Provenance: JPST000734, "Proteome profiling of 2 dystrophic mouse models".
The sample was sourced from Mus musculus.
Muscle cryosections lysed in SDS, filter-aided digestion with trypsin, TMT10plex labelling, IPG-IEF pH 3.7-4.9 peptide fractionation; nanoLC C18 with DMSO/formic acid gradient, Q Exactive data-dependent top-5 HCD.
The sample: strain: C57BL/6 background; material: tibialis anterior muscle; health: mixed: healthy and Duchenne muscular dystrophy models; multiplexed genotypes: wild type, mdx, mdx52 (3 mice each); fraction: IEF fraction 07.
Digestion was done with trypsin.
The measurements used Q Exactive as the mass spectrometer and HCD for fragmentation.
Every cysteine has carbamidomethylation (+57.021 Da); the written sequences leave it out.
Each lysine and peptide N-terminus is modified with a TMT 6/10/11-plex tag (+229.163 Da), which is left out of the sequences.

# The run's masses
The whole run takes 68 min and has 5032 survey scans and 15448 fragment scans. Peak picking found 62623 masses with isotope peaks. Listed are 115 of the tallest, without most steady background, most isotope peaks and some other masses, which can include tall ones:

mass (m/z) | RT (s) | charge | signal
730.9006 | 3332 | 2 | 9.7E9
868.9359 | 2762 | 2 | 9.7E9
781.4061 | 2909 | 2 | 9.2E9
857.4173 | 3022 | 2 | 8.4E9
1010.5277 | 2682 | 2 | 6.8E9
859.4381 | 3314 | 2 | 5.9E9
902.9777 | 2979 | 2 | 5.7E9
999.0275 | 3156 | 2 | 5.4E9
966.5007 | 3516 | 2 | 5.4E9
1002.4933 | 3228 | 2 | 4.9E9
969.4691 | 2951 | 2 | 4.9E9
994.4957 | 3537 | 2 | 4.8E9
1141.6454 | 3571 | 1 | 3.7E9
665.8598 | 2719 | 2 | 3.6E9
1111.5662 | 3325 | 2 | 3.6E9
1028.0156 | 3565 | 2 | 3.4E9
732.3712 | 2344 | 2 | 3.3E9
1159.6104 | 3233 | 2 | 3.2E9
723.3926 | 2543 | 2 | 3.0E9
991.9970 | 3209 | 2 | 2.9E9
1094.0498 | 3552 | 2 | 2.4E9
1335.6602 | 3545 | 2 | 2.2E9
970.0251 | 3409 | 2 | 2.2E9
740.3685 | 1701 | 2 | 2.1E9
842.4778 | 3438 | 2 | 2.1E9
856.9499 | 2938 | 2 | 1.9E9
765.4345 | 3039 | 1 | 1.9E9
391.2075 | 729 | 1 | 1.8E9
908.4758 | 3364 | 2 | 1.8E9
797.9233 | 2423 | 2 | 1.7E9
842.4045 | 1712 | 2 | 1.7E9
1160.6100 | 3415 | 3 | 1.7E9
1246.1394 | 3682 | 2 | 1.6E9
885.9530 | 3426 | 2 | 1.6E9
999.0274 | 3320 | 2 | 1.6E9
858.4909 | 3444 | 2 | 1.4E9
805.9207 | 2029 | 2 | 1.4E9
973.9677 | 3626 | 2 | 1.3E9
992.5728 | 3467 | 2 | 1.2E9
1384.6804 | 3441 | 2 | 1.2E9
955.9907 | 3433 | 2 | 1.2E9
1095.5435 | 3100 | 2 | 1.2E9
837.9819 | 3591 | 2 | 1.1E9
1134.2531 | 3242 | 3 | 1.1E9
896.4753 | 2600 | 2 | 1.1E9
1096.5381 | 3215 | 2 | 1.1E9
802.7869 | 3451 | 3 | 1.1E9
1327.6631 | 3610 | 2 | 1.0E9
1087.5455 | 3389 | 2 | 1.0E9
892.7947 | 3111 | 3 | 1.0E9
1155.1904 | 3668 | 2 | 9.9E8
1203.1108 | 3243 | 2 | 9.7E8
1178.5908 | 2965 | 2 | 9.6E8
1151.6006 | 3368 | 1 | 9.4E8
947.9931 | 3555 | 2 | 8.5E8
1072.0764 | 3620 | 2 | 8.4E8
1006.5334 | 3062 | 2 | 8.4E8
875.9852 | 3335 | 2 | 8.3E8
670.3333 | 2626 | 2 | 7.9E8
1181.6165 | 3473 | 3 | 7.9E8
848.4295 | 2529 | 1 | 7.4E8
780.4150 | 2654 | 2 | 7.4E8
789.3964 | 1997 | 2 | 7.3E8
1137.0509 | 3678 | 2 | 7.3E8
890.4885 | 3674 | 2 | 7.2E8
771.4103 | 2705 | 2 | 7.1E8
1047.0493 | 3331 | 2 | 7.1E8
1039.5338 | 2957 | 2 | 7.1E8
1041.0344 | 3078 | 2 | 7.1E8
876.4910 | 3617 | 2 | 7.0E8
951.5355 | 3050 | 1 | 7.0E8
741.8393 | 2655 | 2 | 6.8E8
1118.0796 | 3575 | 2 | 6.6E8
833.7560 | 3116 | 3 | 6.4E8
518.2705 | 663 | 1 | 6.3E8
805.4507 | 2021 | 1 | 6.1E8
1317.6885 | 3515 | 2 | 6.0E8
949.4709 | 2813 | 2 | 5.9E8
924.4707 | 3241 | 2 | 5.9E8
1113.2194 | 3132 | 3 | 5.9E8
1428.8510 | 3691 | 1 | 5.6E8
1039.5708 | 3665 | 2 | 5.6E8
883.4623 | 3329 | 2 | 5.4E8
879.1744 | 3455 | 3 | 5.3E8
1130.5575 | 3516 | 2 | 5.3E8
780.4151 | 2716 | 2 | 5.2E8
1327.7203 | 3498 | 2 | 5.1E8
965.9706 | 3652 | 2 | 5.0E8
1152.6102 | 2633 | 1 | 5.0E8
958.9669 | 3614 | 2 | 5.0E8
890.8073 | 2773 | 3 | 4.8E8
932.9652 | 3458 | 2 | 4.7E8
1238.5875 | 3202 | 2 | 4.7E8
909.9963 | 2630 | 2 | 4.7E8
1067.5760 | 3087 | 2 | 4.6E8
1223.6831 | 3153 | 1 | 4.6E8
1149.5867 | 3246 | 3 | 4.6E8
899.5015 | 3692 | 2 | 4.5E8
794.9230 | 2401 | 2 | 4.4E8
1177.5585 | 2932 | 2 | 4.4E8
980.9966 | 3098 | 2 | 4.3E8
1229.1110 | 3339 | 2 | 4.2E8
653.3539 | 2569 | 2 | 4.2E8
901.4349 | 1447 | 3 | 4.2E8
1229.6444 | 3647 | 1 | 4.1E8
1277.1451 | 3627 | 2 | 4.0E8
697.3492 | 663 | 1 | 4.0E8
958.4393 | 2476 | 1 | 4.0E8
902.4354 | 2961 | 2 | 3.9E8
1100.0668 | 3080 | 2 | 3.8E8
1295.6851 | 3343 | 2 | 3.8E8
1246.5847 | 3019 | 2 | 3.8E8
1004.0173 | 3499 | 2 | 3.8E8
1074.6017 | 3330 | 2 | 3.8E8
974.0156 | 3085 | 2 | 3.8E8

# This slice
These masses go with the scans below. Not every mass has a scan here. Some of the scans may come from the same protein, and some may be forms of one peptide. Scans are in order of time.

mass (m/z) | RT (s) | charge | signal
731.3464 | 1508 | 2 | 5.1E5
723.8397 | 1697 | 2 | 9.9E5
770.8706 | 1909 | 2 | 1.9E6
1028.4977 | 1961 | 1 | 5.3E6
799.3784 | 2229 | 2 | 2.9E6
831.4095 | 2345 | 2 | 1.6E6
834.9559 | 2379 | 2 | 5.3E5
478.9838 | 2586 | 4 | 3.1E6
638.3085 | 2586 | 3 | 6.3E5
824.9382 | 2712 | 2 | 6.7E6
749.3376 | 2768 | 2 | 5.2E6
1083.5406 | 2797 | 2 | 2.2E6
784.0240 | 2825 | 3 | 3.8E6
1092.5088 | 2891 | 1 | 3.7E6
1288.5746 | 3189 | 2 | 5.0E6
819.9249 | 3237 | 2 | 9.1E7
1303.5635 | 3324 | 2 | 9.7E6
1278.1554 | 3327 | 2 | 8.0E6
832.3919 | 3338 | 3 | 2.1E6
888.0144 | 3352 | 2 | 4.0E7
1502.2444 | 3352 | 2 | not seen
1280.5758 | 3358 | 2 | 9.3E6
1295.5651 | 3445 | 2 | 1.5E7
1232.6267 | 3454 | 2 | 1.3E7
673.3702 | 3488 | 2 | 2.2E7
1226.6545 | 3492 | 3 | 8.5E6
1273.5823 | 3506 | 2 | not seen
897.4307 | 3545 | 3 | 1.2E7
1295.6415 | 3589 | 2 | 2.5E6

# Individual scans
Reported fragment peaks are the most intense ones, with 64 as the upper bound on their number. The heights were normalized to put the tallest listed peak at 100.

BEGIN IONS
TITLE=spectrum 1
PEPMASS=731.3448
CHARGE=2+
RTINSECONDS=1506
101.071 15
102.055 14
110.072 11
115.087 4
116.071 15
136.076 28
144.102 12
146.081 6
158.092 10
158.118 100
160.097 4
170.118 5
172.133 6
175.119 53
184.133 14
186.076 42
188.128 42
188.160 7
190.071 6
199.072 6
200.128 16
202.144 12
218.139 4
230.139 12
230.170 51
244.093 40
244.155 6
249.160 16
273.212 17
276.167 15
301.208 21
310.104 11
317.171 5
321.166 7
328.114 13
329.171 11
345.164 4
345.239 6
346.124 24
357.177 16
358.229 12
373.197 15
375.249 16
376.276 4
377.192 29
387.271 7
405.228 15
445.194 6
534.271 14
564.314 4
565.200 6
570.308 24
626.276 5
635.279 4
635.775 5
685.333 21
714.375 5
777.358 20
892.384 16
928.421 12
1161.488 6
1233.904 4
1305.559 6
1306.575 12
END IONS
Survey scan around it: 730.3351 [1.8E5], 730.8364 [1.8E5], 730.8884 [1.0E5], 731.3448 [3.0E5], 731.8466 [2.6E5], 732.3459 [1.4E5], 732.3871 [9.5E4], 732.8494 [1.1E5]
Peaks accounted for:
  102.055 Imm-E
  158.092 y1-NH3
  175.119 y1
  230.170 intact tag
  273.212 a1
  301.208 b1
  328.114 PDD internal
  358.229 b2
  405.228 y3
  534.271 y4
  570.308 b4
  685.333 b5
  777.358 y6
  892.384 y7
  928.421 b7
  1161.488 y10
Candidate: AGPDDNEEVMR 0.99
Protein: General transcription factor IIE subunit 1 (Gtf2e1, Q9D0D5)

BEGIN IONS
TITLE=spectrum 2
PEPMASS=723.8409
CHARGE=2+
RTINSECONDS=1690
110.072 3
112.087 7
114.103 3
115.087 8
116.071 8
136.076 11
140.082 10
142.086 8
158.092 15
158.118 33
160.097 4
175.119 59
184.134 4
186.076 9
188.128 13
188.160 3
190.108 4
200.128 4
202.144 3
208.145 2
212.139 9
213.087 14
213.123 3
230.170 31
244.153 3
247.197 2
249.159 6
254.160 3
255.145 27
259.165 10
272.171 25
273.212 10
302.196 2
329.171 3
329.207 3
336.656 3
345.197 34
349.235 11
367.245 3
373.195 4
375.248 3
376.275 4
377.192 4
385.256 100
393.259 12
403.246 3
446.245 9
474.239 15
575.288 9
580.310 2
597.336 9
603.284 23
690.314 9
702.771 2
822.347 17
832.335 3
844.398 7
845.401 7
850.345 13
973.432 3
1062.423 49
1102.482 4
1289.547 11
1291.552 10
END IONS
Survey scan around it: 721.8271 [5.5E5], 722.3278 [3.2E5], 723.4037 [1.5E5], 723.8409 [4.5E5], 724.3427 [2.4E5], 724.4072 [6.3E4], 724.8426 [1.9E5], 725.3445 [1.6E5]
Peaks accounted for:
  112.087 Imm-R-NH3
  158.092 y1-NH3
  175.119 y1
  213.087 PD internal
  230.170 intact tag
  254.160 y2-H2O
  255.145 y2-NH3
  272.171 y2
  345.197 b1
  367.245 y3-H2O
  385.256 y3
  446.245 a2
  474.239 b2
  575.288 a3
  580.310 y5-NH3
  597.336 y5
  603.284 b3
  690.314 b4
  822.347 a5
  832.335 b5-H2O
  844.398 y7
  845.401 y7 iso1
  850.345 b5
  973.432 y8
  1062.423 b7
  1102.482 y9
Candidate: DEESCPDLPR 0.99
Protein: Collagen alpha-1(XIV) chain (Col14a1, Q80X19)

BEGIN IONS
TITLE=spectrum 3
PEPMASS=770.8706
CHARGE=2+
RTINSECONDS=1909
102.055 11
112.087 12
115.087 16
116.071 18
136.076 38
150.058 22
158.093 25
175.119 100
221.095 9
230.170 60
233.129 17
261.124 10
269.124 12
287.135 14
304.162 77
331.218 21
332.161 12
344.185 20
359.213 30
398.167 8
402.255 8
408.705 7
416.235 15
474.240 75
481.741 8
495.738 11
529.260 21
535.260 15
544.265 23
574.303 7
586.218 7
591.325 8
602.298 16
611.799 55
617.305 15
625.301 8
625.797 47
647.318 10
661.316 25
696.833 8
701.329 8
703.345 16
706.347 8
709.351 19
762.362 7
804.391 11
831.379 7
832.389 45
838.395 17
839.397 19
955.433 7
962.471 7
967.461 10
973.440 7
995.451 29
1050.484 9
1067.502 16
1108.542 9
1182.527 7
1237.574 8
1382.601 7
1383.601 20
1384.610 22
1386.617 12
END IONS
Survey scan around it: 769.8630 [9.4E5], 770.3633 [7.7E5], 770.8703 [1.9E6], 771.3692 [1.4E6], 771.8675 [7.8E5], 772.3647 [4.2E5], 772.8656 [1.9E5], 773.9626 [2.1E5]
Peaks accounted for:
  102.055 Imm-E
  112.087 Imm-R-NH3
  136.076 Imm-Y
  158.093 y1-NH3
  175.119 y1
  230.170 intact tag
  287.135 y2-NH3
  304.162 y2
  331.218 a1
  359.213 b1
  474.240 b2
  529.260 y4-NH3
  574.303 a3
  602.298 b3
  703.345 b4
  709.351 y5
  762.362 precursor-NH3^2
  804.391 a5
  832.389 b5
  838.395 y6
  967.461 a6
  995.451 b6
  1050.484 y8-NH3
  1067.502 y8
  1108.542 b7
  1182.527 y9
  1237.574 b8
Candidate: EDQTEYLEER 0.99
Protein: Heat shock protein HSP 90-beta (Hsp90ab1, P11499) (or a close relative)

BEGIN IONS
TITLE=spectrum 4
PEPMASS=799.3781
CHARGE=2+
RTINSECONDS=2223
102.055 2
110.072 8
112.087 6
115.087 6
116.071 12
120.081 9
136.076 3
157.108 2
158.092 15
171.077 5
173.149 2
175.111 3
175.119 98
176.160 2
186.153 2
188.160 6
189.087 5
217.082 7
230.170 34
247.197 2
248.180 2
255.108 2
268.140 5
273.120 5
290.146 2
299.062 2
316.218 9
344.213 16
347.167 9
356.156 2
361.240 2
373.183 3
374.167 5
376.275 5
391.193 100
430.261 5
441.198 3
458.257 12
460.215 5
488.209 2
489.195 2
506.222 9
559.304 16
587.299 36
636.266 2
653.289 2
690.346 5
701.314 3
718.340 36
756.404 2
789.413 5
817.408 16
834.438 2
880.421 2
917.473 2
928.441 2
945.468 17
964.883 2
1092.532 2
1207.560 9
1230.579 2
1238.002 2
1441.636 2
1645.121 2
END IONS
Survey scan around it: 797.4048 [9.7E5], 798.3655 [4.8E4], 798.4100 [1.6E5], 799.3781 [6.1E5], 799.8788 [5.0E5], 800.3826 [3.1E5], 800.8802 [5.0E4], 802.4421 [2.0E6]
Peaks accounted for:
  102.055 Imm-E
  112.087 Imm-R-NH3
  120.081 Imm-F
  157.108 y1-H2O
  158.092 y1-NH3
  175.119 y1
  189.087 N[+0.9840]T-CO internal
  217.082 N[+0.9840]T internal
  230.170 intact tag
  273.120 y2-NH3
  290.146 y2
  316.218 a1
  344.213 b1
  373.183 y3-H2O
  374.167 y3-NH3
  391.193 y3
  430.261 a2
  458.257 b2
  488.209 y4-H2O
  489.195 y4-NH3
  506.222 y4
  559.304 a3
  587.299 b3
  636.266 y5-NH3
  653.289 y5
  690.346 a4
  701.314 b4-NH3
  718.340 b4
  789.413 a5
  817.408 b5
  880.421 y7
  917.473 a6
  928.441 b6-NH3
  945.468 b6
  1092.532 b7
  1207.560 b8
Candidate: NNEMVQFN[+0.9840]TDR 0.99
Protein: Myotilin (Myot, Q9JIF9)

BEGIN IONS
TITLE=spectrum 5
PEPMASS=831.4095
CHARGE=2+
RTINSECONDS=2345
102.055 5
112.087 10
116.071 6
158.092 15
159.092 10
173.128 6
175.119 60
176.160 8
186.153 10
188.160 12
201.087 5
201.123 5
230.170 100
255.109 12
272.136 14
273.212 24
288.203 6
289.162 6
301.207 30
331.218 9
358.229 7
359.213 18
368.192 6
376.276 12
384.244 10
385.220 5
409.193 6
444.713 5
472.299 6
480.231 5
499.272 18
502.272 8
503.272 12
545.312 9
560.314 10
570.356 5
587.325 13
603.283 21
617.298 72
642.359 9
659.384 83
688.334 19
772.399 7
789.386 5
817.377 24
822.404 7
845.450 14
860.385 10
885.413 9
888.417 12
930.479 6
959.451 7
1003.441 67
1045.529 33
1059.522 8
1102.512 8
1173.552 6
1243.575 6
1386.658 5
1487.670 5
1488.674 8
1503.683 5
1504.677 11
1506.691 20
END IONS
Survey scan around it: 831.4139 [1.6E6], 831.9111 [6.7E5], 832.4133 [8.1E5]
Peaks accounted for:
  102.055 Imm-E
  112.087 Imm-R-NH3
  158.092 y1-NH3
  159.092 Imm-W
  175.119 y1
  230.170 intact tag
  331.218 a1
  359.213 b1
  503.272 y4
  603.283 b3
  822.404 precursor-H2O^2
  860.385 b6
  930.479 y9
  959.451 b7
  1059.522 y10
Candidate: EEDEGAVAEAAWR 0.90
Protein: Calcium uptake protein 3, mitochondrial (Micu3, Q9CTY5)

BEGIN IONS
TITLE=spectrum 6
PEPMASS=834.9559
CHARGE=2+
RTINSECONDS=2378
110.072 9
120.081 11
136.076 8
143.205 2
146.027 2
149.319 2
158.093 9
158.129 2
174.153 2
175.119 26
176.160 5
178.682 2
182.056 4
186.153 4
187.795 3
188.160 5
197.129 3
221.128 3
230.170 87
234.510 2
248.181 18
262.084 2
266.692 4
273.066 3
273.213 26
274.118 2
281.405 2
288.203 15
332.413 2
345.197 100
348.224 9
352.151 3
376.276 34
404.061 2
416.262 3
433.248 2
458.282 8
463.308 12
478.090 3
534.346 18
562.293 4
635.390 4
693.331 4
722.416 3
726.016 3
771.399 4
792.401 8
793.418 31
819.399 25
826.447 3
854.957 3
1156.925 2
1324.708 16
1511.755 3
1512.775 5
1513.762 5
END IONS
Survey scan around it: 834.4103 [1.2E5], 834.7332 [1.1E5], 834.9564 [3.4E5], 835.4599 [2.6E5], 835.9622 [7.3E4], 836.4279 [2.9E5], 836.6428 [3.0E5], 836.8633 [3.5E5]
Peaks accounted for:
  230.170 intact tag
  345.197 b1
  376.276 y1
  458.282 b2
  463.308 y2
  534.346 y3
  635.390 y4
  722.416 y5
  826.447 precursor-NH3^2
  1324.708 y11
Candidate: DLSSSDLSTASK 0.99
Protein: Pregnancy zone protein (Pzp, Q61838)

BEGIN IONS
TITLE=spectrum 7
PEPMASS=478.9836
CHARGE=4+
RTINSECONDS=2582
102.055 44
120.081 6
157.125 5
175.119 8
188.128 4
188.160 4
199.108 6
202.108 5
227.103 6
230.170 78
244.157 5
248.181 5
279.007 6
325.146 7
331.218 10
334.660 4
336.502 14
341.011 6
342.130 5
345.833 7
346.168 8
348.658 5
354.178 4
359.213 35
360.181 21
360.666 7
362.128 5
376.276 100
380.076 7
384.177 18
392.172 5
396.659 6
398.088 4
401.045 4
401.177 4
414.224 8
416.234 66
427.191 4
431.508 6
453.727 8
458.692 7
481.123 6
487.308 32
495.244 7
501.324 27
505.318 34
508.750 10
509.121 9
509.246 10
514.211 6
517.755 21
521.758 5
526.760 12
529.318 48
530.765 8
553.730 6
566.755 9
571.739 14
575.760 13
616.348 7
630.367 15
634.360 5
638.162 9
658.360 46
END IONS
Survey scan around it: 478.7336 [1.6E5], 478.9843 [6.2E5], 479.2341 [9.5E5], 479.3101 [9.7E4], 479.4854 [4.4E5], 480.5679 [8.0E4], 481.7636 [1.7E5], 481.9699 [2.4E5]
Peaks accounted for:
  102.055 Imm-E
  199.108 PE-CO internal
  227.103 PE internal
  230.170 intact tag
  244.157 y2-H2O^2
  331.218 a1
  342.130 PED internal
  359.213 b1
  376.276 y1
  392.172 y4-H2O^2
  401.177 y4^2
  416.234 b2
  458.692 y5^2
  487.308 y2-H2O
  501.324 a3
  505.318 y2
  509.121 PEDE[+37.9469] internal
  514.211 y6-H2O^2
  529.318 b3
  571.739 y7^2
  616.348 y3-H2O
  630.367 a4
  634.360 y3
  638.162 PEDE[+37.9469]E internal
  658.360 b4
Candidate: EGLELPEDEEEK and a calcium ion in place of two protons (+37.947 Da), position not fixed by the fragments 0.90
Protein: Heat shock protein HSP 90-beta (Hsp90ab1, P11499) (or a close relative)

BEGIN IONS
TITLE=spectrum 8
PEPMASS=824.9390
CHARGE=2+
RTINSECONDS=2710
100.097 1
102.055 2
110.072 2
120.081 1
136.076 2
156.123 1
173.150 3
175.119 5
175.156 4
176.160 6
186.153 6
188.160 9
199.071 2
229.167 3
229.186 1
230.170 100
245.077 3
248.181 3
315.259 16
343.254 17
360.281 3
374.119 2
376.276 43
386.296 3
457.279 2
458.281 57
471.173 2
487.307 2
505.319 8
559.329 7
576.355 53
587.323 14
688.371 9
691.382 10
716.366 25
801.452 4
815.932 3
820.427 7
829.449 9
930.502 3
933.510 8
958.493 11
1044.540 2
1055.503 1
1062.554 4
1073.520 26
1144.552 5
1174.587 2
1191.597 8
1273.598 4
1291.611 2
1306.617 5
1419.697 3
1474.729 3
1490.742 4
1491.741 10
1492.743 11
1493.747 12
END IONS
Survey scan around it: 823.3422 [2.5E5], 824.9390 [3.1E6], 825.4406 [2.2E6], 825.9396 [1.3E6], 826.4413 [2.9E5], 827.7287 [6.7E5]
Peaks accounted for:
  102.055 Imm-E
  230.170 intact tag
  245.077 DE internal
  315.259 a1
  343.254 b1
  374.119 DEE internal
  376.276 y1
  458.281 b2
  487.307 y2-H2O
  505.319 y2
  559.329 a3
  576.355 y3
  587.323 b3
  688.371 a4
  691.382 y4
  716.366 b4
  801.452 a5
  815.932 precursor-H2O^2
  820.427 y5
  829.449 b5
  930.502 a6
  933.510 y6
  958.493 b6
  1044.540 y7-H2O
  1055.503 b7-H2O
  1062.554 y7
  1073.520 b7
  1144.552 b8
  1191.597 y8
  1273.598 b9
  1306.617 y9
Candidate: LDEELEDAEK 0.99
Protein: 26S proteasome non-ATPase regulatory subunit 6 (Psmd6, Q99JI4)

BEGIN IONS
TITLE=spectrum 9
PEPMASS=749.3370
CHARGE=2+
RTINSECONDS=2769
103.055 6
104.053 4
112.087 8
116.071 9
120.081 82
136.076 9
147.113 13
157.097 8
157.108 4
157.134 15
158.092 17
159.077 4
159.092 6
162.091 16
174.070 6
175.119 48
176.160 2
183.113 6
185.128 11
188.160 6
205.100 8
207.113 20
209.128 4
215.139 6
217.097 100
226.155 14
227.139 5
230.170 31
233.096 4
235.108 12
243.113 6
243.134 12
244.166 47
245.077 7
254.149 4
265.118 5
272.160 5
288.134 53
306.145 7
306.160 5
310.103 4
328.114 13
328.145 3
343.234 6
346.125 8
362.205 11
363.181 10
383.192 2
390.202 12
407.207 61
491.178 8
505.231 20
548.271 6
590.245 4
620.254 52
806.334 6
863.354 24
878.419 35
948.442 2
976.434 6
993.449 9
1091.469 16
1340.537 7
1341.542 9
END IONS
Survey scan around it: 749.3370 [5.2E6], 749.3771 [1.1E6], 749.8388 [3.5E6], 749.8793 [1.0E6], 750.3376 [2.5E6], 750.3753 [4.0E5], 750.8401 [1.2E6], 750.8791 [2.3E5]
Peaks accounted for:
  104.053 Imm-M
  112.087 Imm-R-NH3
  157.108 y1-H2O
  158.092 y1-NH3
  159.092 Imm-W
  175.119 y1
  230.170 intact tag
  306.160 y2
  362.205 a1
  390.202 b1
  407.207 y3
  505.231 b2
  620.254 b3
  806.334 b4
  863.354 b5
  878.419 y7
  948.442 a6
  976.434 b6
  993.449 y8
  1091.469 b7
Candidate: CDDWGLDTMR 0.99
Protein: Interleukin-1 receptor accessory protein (Il1rap, Q61730)

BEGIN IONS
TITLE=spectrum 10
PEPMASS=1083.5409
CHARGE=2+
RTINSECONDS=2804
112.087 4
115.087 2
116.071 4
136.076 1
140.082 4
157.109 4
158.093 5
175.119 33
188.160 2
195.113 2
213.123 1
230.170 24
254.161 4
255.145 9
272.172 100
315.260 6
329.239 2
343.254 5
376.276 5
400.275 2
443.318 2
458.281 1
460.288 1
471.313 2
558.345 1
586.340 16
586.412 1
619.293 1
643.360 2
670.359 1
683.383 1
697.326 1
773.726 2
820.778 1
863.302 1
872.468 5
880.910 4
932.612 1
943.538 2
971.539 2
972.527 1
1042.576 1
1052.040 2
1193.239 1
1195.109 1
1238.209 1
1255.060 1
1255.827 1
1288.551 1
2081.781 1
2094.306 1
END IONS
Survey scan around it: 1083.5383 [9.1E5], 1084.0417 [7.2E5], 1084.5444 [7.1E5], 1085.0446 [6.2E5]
Peaks accounted for:
  112.087 Imm-R-NH3
  157.109 y1-H2O
  158.093 y1-NH3
  175.119 y1
  230.170 intact tag
  254.161 y2-H2O
  255.145 y2-NH3
  272.172 y2
  315.260 a1
  343.254 b1
  400.275 b2
  443.318 a3
  471.313 b3
  558.345 a4
  586.340 b4
  643.360 b5
  872.468 b7
  943.538 a8
  971.539 b8
  1042.576 b9
Candidate: IGADGTQVAM[+15.9949]VQFTDDPR 0.99
Protein: Collagen alpha-1(XIV) chain (Col14a1, Q80X19)

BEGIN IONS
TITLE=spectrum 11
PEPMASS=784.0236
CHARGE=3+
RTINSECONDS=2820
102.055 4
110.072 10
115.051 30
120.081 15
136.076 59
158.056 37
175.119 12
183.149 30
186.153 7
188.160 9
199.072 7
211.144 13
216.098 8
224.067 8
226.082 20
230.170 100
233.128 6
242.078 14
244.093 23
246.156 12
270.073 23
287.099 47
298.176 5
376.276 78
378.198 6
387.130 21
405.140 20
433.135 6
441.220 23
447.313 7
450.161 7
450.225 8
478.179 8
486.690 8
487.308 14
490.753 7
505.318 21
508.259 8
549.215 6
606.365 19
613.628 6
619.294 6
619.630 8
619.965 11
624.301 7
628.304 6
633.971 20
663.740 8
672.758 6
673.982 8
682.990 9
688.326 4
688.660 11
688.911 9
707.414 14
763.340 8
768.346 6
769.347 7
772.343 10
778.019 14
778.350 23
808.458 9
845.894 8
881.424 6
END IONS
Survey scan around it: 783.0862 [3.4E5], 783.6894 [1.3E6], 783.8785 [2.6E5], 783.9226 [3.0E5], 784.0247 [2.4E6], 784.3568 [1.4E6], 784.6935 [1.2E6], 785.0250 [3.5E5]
Peaks accounted for: no ion series assigned
Candidate: no reliable match

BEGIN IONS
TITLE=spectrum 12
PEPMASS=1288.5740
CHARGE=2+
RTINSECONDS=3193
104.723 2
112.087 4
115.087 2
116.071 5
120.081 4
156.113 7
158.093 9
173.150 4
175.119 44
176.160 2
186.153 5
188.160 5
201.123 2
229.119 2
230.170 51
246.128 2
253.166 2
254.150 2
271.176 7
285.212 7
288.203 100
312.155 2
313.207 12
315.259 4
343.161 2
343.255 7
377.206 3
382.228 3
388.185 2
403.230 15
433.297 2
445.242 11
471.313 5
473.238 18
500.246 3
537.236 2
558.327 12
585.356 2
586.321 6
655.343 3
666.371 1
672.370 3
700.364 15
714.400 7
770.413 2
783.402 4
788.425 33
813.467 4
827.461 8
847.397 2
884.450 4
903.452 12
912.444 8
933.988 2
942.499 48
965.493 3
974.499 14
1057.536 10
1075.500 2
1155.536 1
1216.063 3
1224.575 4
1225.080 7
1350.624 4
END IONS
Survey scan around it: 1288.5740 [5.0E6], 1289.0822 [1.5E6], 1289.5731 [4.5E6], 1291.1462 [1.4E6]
Peaks accounted for:
  112.087 Imm-R-NH3
  120.081 Imm-F
  158.093 y1-NH3
  175.119 y1
  201.123 DI-CO internal
  229.119 DI internal
  230.170 intact tag
  271.176 y2-NH3
  288.203 y2
  343.161 LND internal
  377.206 b1
  403.230 y3
  473.238 b2-CH4SO
  500.246 y4-NH3
  537.236 b2
  586.321 b3-CH4SO
  700.364 b4-CH4SO
  770.413 y7-H2O
  788.425 y7
  847.397 b5-CH4SO
  903.452 y8
  1075.500 y10
  1350.624 y13
Candidate: M[+15.9949]CINM[+15.9949]EWGAFGDDGTLNDIR 0.90
Protein: Hexokinase-2 (Hk2, O08528)

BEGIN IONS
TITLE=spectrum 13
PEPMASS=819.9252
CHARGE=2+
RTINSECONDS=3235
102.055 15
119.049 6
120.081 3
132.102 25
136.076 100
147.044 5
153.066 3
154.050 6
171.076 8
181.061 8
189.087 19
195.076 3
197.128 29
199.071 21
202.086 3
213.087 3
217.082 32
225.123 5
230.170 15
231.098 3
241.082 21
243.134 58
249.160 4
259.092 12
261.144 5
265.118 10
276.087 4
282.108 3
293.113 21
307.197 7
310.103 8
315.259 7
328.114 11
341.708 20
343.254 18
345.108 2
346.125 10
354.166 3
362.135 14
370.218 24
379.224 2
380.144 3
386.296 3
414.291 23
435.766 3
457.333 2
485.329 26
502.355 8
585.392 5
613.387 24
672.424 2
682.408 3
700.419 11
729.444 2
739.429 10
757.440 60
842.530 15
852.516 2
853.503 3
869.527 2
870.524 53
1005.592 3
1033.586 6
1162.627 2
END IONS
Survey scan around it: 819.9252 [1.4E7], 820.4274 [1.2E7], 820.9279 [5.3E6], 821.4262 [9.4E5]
Peaks accounted for:
  102.055 Imm-E
  132.102 y1
  136.076 Imm-Y
  189.087 ES-CO internal
  199.071 ES-H2O internal
  217.082 ES internal
  230.170 intact tag
  231.098 EE-CO internal
  241.082 EE-H2O internal
  243.134 y2-H2O
  259.092 EE internal
  261.144 y2
  265.118 YE-CO internal
  293.113 YE internal
  315.259 a1
  328.114 ESE-H2O internal
  343.254 b1
  346.125 ESE internal
  362.135 YES-H2O internal
  380.144 YES internal
  386.296 a2
  414.291 b2
  457.333 a3
  485.329 b3
  585.392 a4
  613.387 b4
  672.424 a5
  682.408 b5-H2O
  700.419 b5
  729.444 a6
  739.429 b6-H2O
  757.440 b6
  842.530 a7
  852.516 b7-H2O
  853.503 b7-NH3
  870.524 b7
  1005.592 a8
  1033.586 b8
  1162.627 b9
Candidate: LAAQSGLYESEEL 0.99
Protein: Myotilin (Myot, Q9JIF9)

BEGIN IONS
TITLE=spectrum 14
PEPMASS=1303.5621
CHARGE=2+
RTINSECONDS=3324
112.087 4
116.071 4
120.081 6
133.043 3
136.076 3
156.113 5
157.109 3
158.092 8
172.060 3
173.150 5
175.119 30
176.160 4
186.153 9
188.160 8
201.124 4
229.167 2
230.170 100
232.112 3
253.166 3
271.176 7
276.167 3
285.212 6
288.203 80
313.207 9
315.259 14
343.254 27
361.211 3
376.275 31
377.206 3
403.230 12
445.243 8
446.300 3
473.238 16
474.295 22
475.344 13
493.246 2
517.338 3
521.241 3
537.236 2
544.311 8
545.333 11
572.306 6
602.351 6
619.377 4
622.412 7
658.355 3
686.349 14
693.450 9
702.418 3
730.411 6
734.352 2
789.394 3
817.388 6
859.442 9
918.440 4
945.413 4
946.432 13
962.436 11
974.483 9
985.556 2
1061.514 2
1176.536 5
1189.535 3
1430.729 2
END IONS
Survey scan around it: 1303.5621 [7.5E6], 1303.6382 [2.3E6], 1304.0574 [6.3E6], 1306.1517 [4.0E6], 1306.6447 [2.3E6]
Peaks accounted for:
  112.087 Imm-R-NH3
  120.081 Imm-F
  133.043 Imm-C(cam)
  157.109 y1-H2O
  158.092 y1-NH3
  175.119 y1
  230.170 intact tag
  271.176 y2-NH3
  288.203 y2
  361.211 b1
  403.230 y3
  493.246 a2
  521.241 b2
  734.352 b4
  817.388 b5-CH4SO
  945.413 y8-NH3
  946.432 b6-CH4SO
  962.436 y8
  1189.535 b8-CH4SO
Candidate: MCVNM[+15.9949]EWGAFGDNGCLDDLR at M+1 0.80
Protein: Hexokinase-2 (Hk2, O08528), if the peptide is right

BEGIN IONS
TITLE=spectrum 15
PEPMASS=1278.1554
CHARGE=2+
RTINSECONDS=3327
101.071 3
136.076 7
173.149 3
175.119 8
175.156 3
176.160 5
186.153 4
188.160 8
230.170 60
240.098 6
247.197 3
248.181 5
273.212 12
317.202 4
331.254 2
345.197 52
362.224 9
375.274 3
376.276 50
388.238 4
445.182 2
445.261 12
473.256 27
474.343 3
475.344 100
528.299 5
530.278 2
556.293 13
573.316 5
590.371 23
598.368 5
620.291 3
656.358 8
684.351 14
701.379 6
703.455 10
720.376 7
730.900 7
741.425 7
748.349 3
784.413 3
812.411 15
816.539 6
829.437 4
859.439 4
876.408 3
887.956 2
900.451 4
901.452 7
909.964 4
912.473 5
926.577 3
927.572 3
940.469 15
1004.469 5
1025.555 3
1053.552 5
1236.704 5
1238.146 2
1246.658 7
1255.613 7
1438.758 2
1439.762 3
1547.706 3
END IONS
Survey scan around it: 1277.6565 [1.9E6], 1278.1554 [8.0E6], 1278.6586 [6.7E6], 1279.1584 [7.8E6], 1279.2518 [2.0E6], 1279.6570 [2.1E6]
Peaks accounted for:
  101.071 Imm-Q
  136.076 Imm-Y
  230.170 intact tag
  317.202 a1
  345.197 b1
  376.276 y1
  445.261 a2
  473.256 b2
  475.344 y2
  556.293 b3-CH4SO
  590.371 y3
  620.291 b3
  684.351 b4-CH4SO
  703.455 y4
  748.349 b4
  812.411 b5-CH4SO
  816.539 y5
  876.408 b5
  927.572 y6-NH3
  940.469 b6-CH4SO
  1004.469 b6
  1053.552 b7-CH4SO
  1236.704 y8
  1255.613 b9-CH4SO
  1438.758 y10
  1439.762 y10 iso1
Candidate: DQM[+15.9949]QQQLSDYEQLLDVK 0.99
Protein: Lamin-B1 (Lmnb1, P14733)

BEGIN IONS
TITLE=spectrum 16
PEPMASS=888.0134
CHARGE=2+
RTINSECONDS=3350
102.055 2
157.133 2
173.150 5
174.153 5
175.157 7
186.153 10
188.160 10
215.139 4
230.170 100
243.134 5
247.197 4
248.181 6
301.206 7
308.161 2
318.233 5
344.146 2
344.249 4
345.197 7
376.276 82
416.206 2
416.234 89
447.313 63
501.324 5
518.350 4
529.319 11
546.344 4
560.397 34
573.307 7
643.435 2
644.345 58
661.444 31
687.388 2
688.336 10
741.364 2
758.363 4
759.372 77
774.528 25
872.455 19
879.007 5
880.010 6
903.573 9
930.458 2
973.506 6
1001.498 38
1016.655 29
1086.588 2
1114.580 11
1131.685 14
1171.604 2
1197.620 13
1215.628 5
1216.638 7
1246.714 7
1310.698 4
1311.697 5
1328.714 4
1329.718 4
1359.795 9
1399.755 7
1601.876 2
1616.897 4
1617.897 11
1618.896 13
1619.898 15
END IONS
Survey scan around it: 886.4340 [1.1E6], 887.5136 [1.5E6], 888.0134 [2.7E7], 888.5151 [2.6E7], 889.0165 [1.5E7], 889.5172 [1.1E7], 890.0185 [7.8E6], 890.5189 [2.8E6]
Peaks accounted for:
  102.055 Imm-E
  230.170 intact tag
  301.206 b1
  344.146 DID internal
  376.276 y1
  416.234 b2
  501.324 a3
  529.319 b3
  644.345 b4
  879.007 precursor-H2O^2
  1131.685 y8
  1246.714 y9
  1359.795 y10
  1399.755 b11
Candidate: ADIDLLTEEIGK 0.90
Protein: Sorting nexin-7 (Snx7, Q9CY18)

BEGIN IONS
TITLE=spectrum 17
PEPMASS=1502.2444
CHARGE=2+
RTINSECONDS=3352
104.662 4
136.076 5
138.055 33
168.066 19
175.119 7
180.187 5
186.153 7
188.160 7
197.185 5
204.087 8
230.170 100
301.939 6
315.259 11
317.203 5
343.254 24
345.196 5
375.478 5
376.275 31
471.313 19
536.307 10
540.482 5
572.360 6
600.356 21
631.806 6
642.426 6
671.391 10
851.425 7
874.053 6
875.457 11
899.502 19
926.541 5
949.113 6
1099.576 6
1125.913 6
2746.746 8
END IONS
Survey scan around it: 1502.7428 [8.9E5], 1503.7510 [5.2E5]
Peaks accounted for:
  230.170 intact tag
  315.259 a1
  343.254 b1
  376.275 y1
  471.313 b2
  536.307 y2
  572.360 a3
  600.356 b3
  671.391 b4
  875.457 y7
  899.502 b6
  1099.576 b8
Candidate: LQEALDAEMLEDEAGVGGAGPGGACK 0.90
Protein: Heterogeneous nuclear ribonucleoprotein U-like protein 2 (Hnrnpul2, Q00PI9)

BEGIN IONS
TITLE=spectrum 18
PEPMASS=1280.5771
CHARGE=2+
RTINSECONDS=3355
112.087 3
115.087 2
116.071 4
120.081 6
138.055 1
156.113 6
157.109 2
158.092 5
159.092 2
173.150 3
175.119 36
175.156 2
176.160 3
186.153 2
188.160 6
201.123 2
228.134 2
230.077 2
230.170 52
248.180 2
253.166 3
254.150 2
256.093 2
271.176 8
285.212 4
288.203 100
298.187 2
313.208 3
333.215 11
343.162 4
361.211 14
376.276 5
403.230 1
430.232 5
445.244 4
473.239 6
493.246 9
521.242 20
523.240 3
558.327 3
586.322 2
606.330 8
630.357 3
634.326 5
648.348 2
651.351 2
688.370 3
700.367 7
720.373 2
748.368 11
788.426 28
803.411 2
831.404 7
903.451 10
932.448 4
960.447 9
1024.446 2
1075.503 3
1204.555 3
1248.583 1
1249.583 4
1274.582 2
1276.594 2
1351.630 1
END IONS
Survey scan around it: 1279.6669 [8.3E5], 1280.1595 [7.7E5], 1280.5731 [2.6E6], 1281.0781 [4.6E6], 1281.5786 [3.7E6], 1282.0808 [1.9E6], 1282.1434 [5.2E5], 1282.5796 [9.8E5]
Against scan 12, the neutral mass is about 15.99 Da lighter. The peaks in common include that scan's y1, y2, y3, y7, y8 and y10. Moved by the same mass: that scan's b1 to 361.211, b2 to 521.242.
Peaks accounted for:
  112.087 Imm-R-NH3
  120.081 Imm-F
  157.109 y1-H2O
  158.092 y1-NH3
  159.092 Imm-W
  175.119 y1
  228.134 IN internal
  230.077 ND internal
  230.170 intact tag
  271.176 y2-NH3
  288.203 y2
  333.215 a1
  343.162 LND internal
  361.211 b1
  403.230 y3
  493.246 a2
  521.242 b2
  606.330 a3
  630.357 y5
  634.326 b3
  720.373 a4
  748.368 b4
  788.426 y7
  831.404 b5-CH4SO
  903.451 y8
  960.447 b6-CH4SO
  1024.446 b6
  1075.503 y10
  1204.555 y11-H2O
  1248.583 precursor-CH4SO^2
  1274.582 b9-CH4SO
Candidate: MCINM[+15.9949]EWGAFGDDGTLNDIR 0.99
Protein: Hexokinase-2 (Hk2, O08528)

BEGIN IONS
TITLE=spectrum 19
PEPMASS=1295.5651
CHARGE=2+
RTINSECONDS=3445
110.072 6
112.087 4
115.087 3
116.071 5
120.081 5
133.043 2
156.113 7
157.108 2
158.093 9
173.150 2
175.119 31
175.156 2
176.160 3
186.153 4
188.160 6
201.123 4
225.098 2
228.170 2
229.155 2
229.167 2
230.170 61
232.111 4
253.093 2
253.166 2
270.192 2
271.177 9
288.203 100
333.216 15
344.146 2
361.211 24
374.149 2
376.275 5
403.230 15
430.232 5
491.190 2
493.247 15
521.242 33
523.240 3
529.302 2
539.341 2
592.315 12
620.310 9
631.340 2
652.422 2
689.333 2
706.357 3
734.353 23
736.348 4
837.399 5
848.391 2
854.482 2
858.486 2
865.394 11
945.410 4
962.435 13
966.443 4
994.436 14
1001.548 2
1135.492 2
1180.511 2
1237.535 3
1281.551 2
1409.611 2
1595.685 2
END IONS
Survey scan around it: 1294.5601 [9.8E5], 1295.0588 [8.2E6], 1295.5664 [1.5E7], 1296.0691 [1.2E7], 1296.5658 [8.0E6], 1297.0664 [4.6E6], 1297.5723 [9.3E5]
Peaks accounted for:
  112.087 Imm-R-NH3
  120.081 Imm-F
  133.043 Imm-C(cam)
  157.108 y1-H2O
  158.093 y1-NH3
  175.119 y1
  230.170 intact tag
  270.192 y2-H2O
  271.177 y2-NH3
  288.203 y2
  333.216 a1
  344.146 LDD internal
  361.211 b1
  374.149 CVN internal
  403.230 y3
  493.247 a2
  521.242 b2
  592.315 a3
  620.310 b3
  631.340 y5
  706.357 a4
  734.353 b4
  837.399 a5
  848.391 y7
  865.394 b5
  945.410 y8-NH3
  962.435 y8
  966.443 a6
  994.436 b6
  1180.511 b7
  1237.535 b8
  1281.551 y11
  1409.611 y13
  1595.685 y14
Candidate: MCVNMEWGAFGDNGCLDDLR at M+1 0.99
Protein: Hexokinase-2 (Hk2, O08528)

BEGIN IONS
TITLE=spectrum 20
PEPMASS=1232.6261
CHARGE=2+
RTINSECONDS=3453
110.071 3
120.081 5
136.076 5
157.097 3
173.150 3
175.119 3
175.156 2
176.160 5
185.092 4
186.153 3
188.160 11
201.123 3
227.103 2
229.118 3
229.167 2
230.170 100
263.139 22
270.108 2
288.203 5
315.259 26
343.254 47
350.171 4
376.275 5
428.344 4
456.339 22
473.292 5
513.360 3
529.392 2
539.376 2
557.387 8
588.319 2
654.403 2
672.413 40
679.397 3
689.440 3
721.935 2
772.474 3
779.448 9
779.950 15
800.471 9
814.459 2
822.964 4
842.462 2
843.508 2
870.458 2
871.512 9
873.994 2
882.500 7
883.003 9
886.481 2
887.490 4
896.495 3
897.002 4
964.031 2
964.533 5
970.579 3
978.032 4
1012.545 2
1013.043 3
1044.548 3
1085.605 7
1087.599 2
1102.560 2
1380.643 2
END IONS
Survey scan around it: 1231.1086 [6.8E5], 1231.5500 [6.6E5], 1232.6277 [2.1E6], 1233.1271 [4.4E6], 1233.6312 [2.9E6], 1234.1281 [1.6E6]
Peaks accounted for:
  120.081 Imm-F
  136.076 Imm-Y
  157.097 SP-CO internal
  185.092 SP internal
  230.170 intact tag
  263.139 y2
  315.259 a1
  343.254 b1
  350.171 y3
  428.344 a2
  456.339 b2
  473.292 DK internal
  529.392 a3
  539.376 b3-H2O
  557.387 b3
  588.319 DKD internal
  654.403 b4-H2O
  672.413 b4
  721.935 b9^2
  772.474 a5
  779.448 b10^2
  779.950 b10^2 iso1
  800.471 b5
  814.459 b11-NH3^2
  822.964 b11^2
  871.512 b6
  887.490 b12-H2O^2
  896.495 b12^2
  897.002 b12^2 iso1
  970.579 b7
  978.032 b13^2
  1085.605 b8
Candidate: LLTDQAVDKDSFYCSPF 0.99
Protein: Pregnancy zone protein (Pzp, Q61838)

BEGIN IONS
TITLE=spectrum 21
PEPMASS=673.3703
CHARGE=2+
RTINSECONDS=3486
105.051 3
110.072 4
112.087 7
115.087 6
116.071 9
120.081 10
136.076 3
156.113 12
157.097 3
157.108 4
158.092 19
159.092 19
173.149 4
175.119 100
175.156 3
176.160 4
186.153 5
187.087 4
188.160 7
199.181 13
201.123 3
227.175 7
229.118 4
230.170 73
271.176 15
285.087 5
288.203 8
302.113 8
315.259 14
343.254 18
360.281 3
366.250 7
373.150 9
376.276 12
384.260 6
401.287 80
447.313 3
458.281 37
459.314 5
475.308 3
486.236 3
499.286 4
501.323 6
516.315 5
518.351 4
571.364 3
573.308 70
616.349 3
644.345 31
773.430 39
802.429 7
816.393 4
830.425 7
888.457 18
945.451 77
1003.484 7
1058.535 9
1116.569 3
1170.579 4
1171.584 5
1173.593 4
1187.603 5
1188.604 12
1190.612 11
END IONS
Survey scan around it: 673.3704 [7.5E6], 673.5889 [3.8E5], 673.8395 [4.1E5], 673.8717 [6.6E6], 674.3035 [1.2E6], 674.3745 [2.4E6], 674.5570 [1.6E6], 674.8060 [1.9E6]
Peaks accounted for:
  112.087 Imm-R-NH3
  157.108 y1-H2O
  158.092 y1-NH3
  159.092 Imm-W
  175.119 y1
  199.181 LL-CO internal
  201.123 DL-CO internal
  227.175 LL internal
  229.118 DL internal
  230.170 intact tag
  271.176 y2-NH3
  288.203 y2
  302.113 WD internal
  315.259 a1
  343.254 b1
  373.150 DAW internal
  384.260 y3-NH3
  401.287 y3
  458.281 b2
  486.236 AWDL internal
  499.286 y4-NH3
  516.315 y4
  573.308 b3
  616.349 a4
  644.345 b4
  773.430 y6
  802.429 a5
  830.425 b5
  888.457 y7
  945.451 b6
  1003.484 y8
  1058.535 b7
Candidate: LDDAWDLLR 0.99
Protein: Laminin subunit alpha-2 (Lama2, Q60675)

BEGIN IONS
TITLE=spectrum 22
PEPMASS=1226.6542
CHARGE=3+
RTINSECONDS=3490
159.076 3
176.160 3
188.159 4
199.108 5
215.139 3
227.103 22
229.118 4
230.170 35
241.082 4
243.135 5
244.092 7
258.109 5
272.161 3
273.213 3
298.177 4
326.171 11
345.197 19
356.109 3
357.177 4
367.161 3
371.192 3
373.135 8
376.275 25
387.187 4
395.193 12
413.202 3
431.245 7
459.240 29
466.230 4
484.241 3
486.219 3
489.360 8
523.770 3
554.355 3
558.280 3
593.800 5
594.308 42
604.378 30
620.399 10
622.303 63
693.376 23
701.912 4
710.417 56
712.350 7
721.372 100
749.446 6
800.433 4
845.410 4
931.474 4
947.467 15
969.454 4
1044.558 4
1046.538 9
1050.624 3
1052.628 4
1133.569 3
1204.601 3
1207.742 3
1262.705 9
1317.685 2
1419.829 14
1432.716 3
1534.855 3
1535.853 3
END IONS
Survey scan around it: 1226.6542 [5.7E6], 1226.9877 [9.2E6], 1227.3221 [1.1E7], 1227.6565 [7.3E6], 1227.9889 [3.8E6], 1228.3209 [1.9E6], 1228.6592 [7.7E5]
Peaks accounted for:
  159.076 SA internal
  199.108 PE-CO internal
  215.139 EI-CO internal
  227.103 PE internal
  229.118 EV internal
  230.170 intact tag
  243.135 EI internal
  244.092 DQ internal
  258.109 QE internal
  272.161 SAL internal
  326.171 VPE internal
  345.197 b1
  357.177 LDQ internal
  371.192 QEI internal
  373.135 DQE internal
  376.275 y1
  387.187 EVSA internal
  413.202 PEVS internal
  431.245 a2
  459.240 b2
  484.241 PEVSA internal
  486.219 LDQE internal
  489.360 y2
  594.308 a3
  604.378 y6^2
  620.399 y3
  622.303 b3
  693.376 a4
  710.417 y8^2
  721.372 b4
  749.446 y4
  800.433 PDTKE internal
  931.474 PDTKEM internal
  947.467 b6
  1046.538 b7
  1133.569 b8
  1204.601 b9
  1207.742 y6
  1317.685 b10
  1419.829 y8
  1432.716 b11
  1534.855 y9
  1535.853 y9 iso1
Candidate: DNYVPEVSALDQEIIEVDPDTKEMLK 0.99
Protein: Small ribosomal subunit protein eS17 (Rps17, P63276)

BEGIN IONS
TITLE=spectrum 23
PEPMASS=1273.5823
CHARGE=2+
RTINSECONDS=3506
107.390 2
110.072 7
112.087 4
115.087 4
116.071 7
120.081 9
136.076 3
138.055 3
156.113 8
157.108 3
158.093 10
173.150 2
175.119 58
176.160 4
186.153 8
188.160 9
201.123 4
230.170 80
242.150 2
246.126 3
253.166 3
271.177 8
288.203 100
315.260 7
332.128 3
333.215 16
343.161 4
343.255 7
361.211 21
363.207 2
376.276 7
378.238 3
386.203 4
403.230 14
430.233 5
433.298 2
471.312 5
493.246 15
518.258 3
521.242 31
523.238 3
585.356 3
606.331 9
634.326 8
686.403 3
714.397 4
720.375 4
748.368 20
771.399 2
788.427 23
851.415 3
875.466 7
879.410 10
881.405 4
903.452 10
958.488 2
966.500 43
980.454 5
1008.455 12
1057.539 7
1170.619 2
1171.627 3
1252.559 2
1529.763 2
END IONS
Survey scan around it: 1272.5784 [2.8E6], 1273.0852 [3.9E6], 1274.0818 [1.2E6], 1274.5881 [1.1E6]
Peaks accounted for:
  112.087 Imm-R-NH3
  120.081 Imm-F
  157.108 y1-H2O
  158.093 y1-NH3
  175.119 y1
  230.170 intact tag
  271.177 y2-NH3
  288.203 y2
  333.215 a1
  343.161 LND internal
  361.211 b1
  386.203 y3-NH3
  403.230 y3
  493.246 a2
  521.242 b2
  606.331 a3
  634.326 b3
  720.375 a4
  748.368 b4
  771.399 y7-NH3
  788.427 y7
  851.415 a5
  879.410 b5
  903.452 y8
  980.454 a6
  1008.455 b6
Candidate: MCINMEWGAFGDDGTLNDIR at M+2 0.99
Protein: Hexokinase-2 (Hk2, O08528)

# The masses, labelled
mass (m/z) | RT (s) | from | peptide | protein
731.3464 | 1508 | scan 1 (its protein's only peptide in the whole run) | AGPDDNEEVMR | Gtf2e1 (rests on one peptide)
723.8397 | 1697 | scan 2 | DEESCPDLPR | Col14a1
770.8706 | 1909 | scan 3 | EDQTEYLEER | Hsp90ab1 (or a close relative)
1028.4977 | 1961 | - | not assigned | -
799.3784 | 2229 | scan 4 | NNEMVQFN[+0.9840]TDR | Myot
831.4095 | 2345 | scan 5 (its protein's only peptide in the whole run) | EEDEGAVAEAAWR | Micu3 (rests on one peptide)
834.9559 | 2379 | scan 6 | DLSSSDLSTASK | Pzp
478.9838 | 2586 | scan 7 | EGLELPEDEEEK, carrying a calcium ion in place of two protons (+37.947 Da) at an undetermined site | Hsp90ab1 (or a close relative)
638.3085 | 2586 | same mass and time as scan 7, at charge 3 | EGLELPEDEEEK, carrying a calcium ion in place of two protons (+37.947 Da) at an undetermined site | Hsp90ab1 (or a close relative)
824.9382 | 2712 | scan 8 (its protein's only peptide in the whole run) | LDEELEDAEK | Psmd6 (rests on one peptide)
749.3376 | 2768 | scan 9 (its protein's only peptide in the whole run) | CDDWGLDTMR | Il1rap (rests on one peptide)
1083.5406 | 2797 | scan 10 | IGADGTQVAM[+15.9949]VQFTDDPR | Col14a1
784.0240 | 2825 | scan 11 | not assigned | -
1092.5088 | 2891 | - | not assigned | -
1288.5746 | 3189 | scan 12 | M[+15.9949]CINM[+15.9949]EWGAFGDDGTLNDIR | Hk2
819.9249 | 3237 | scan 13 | LAAQSGLYESEEL | Myot
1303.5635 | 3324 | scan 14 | MCVNM[+15.9949]EWGAFGDNGCLDDLR at M+1 (uncertain) | Hk2, if the peptide is right
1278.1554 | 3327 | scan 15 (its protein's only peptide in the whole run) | DQM[+15.9949]QQQLSDYEQLLDVK | Lmnb1 (rests on one peptide)
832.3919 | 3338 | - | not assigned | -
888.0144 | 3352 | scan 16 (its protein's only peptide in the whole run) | ADIDLLTEEIGK | Snx7 (rests on one peptide)
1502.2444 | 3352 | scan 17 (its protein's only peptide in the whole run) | LQEALDAEMLEDEAGVGGAGPGGACK | Hnrnpul2 (rests on one peptide)
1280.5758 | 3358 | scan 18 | MCINM[+15.9949]EWGAFGDDGTLNDIR | Hk2
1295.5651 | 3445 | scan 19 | MCVNMEWGAFGDNGCLDDLR at M+1 | Hk2
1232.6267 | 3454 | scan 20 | LLTDQAVDKDSFYCSPF | Pzp
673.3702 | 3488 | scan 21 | LDDAWDLLR | Lama2
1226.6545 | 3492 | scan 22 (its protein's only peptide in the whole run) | DNYVPEVSALDQEIIEVDPDTKEMLK | Rps17 (rests on one peptide)
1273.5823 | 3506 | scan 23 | MCINMEWGAFGDDGTLNDIR at M+2 | Hk2
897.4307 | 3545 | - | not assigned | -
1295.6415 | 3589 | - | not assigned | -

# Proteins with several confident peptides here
- Scans 2 and 10: 2 peptides of Collagen alpha-1(XIV) chain (Col14a1, Q80X19). These scans cover residues 1066-1083 and 1441-1450 of its 1797 residues.
- Scans 3 and 7: 2 peptides of Heat shock protein HSP 90-beta (Hsp90ab1, P11499). These scans cover residues 187-196 and 539-550 of its 724 residues. Each could also come from a close relative.
- Scans 4 and 13: 2 peptides of Myotilin (Myot, Q9JIF9). These scans cover residues 383-393 and 484-496 of its 496 residues.
- Scans 6 and 20: 2 peptides of Pregnancy zone protein (Pzp, Q61838). These scans cover residues 73-89 and 1240-1251 of its 1495 residues.
- Scans 12, 18, 19 and 23: 2 peptides of Hexokinase-2 (Hk2, O08528). These scans cover residues 255-274 and 703-722 of its 917 residues. Scan 14 may belong here too.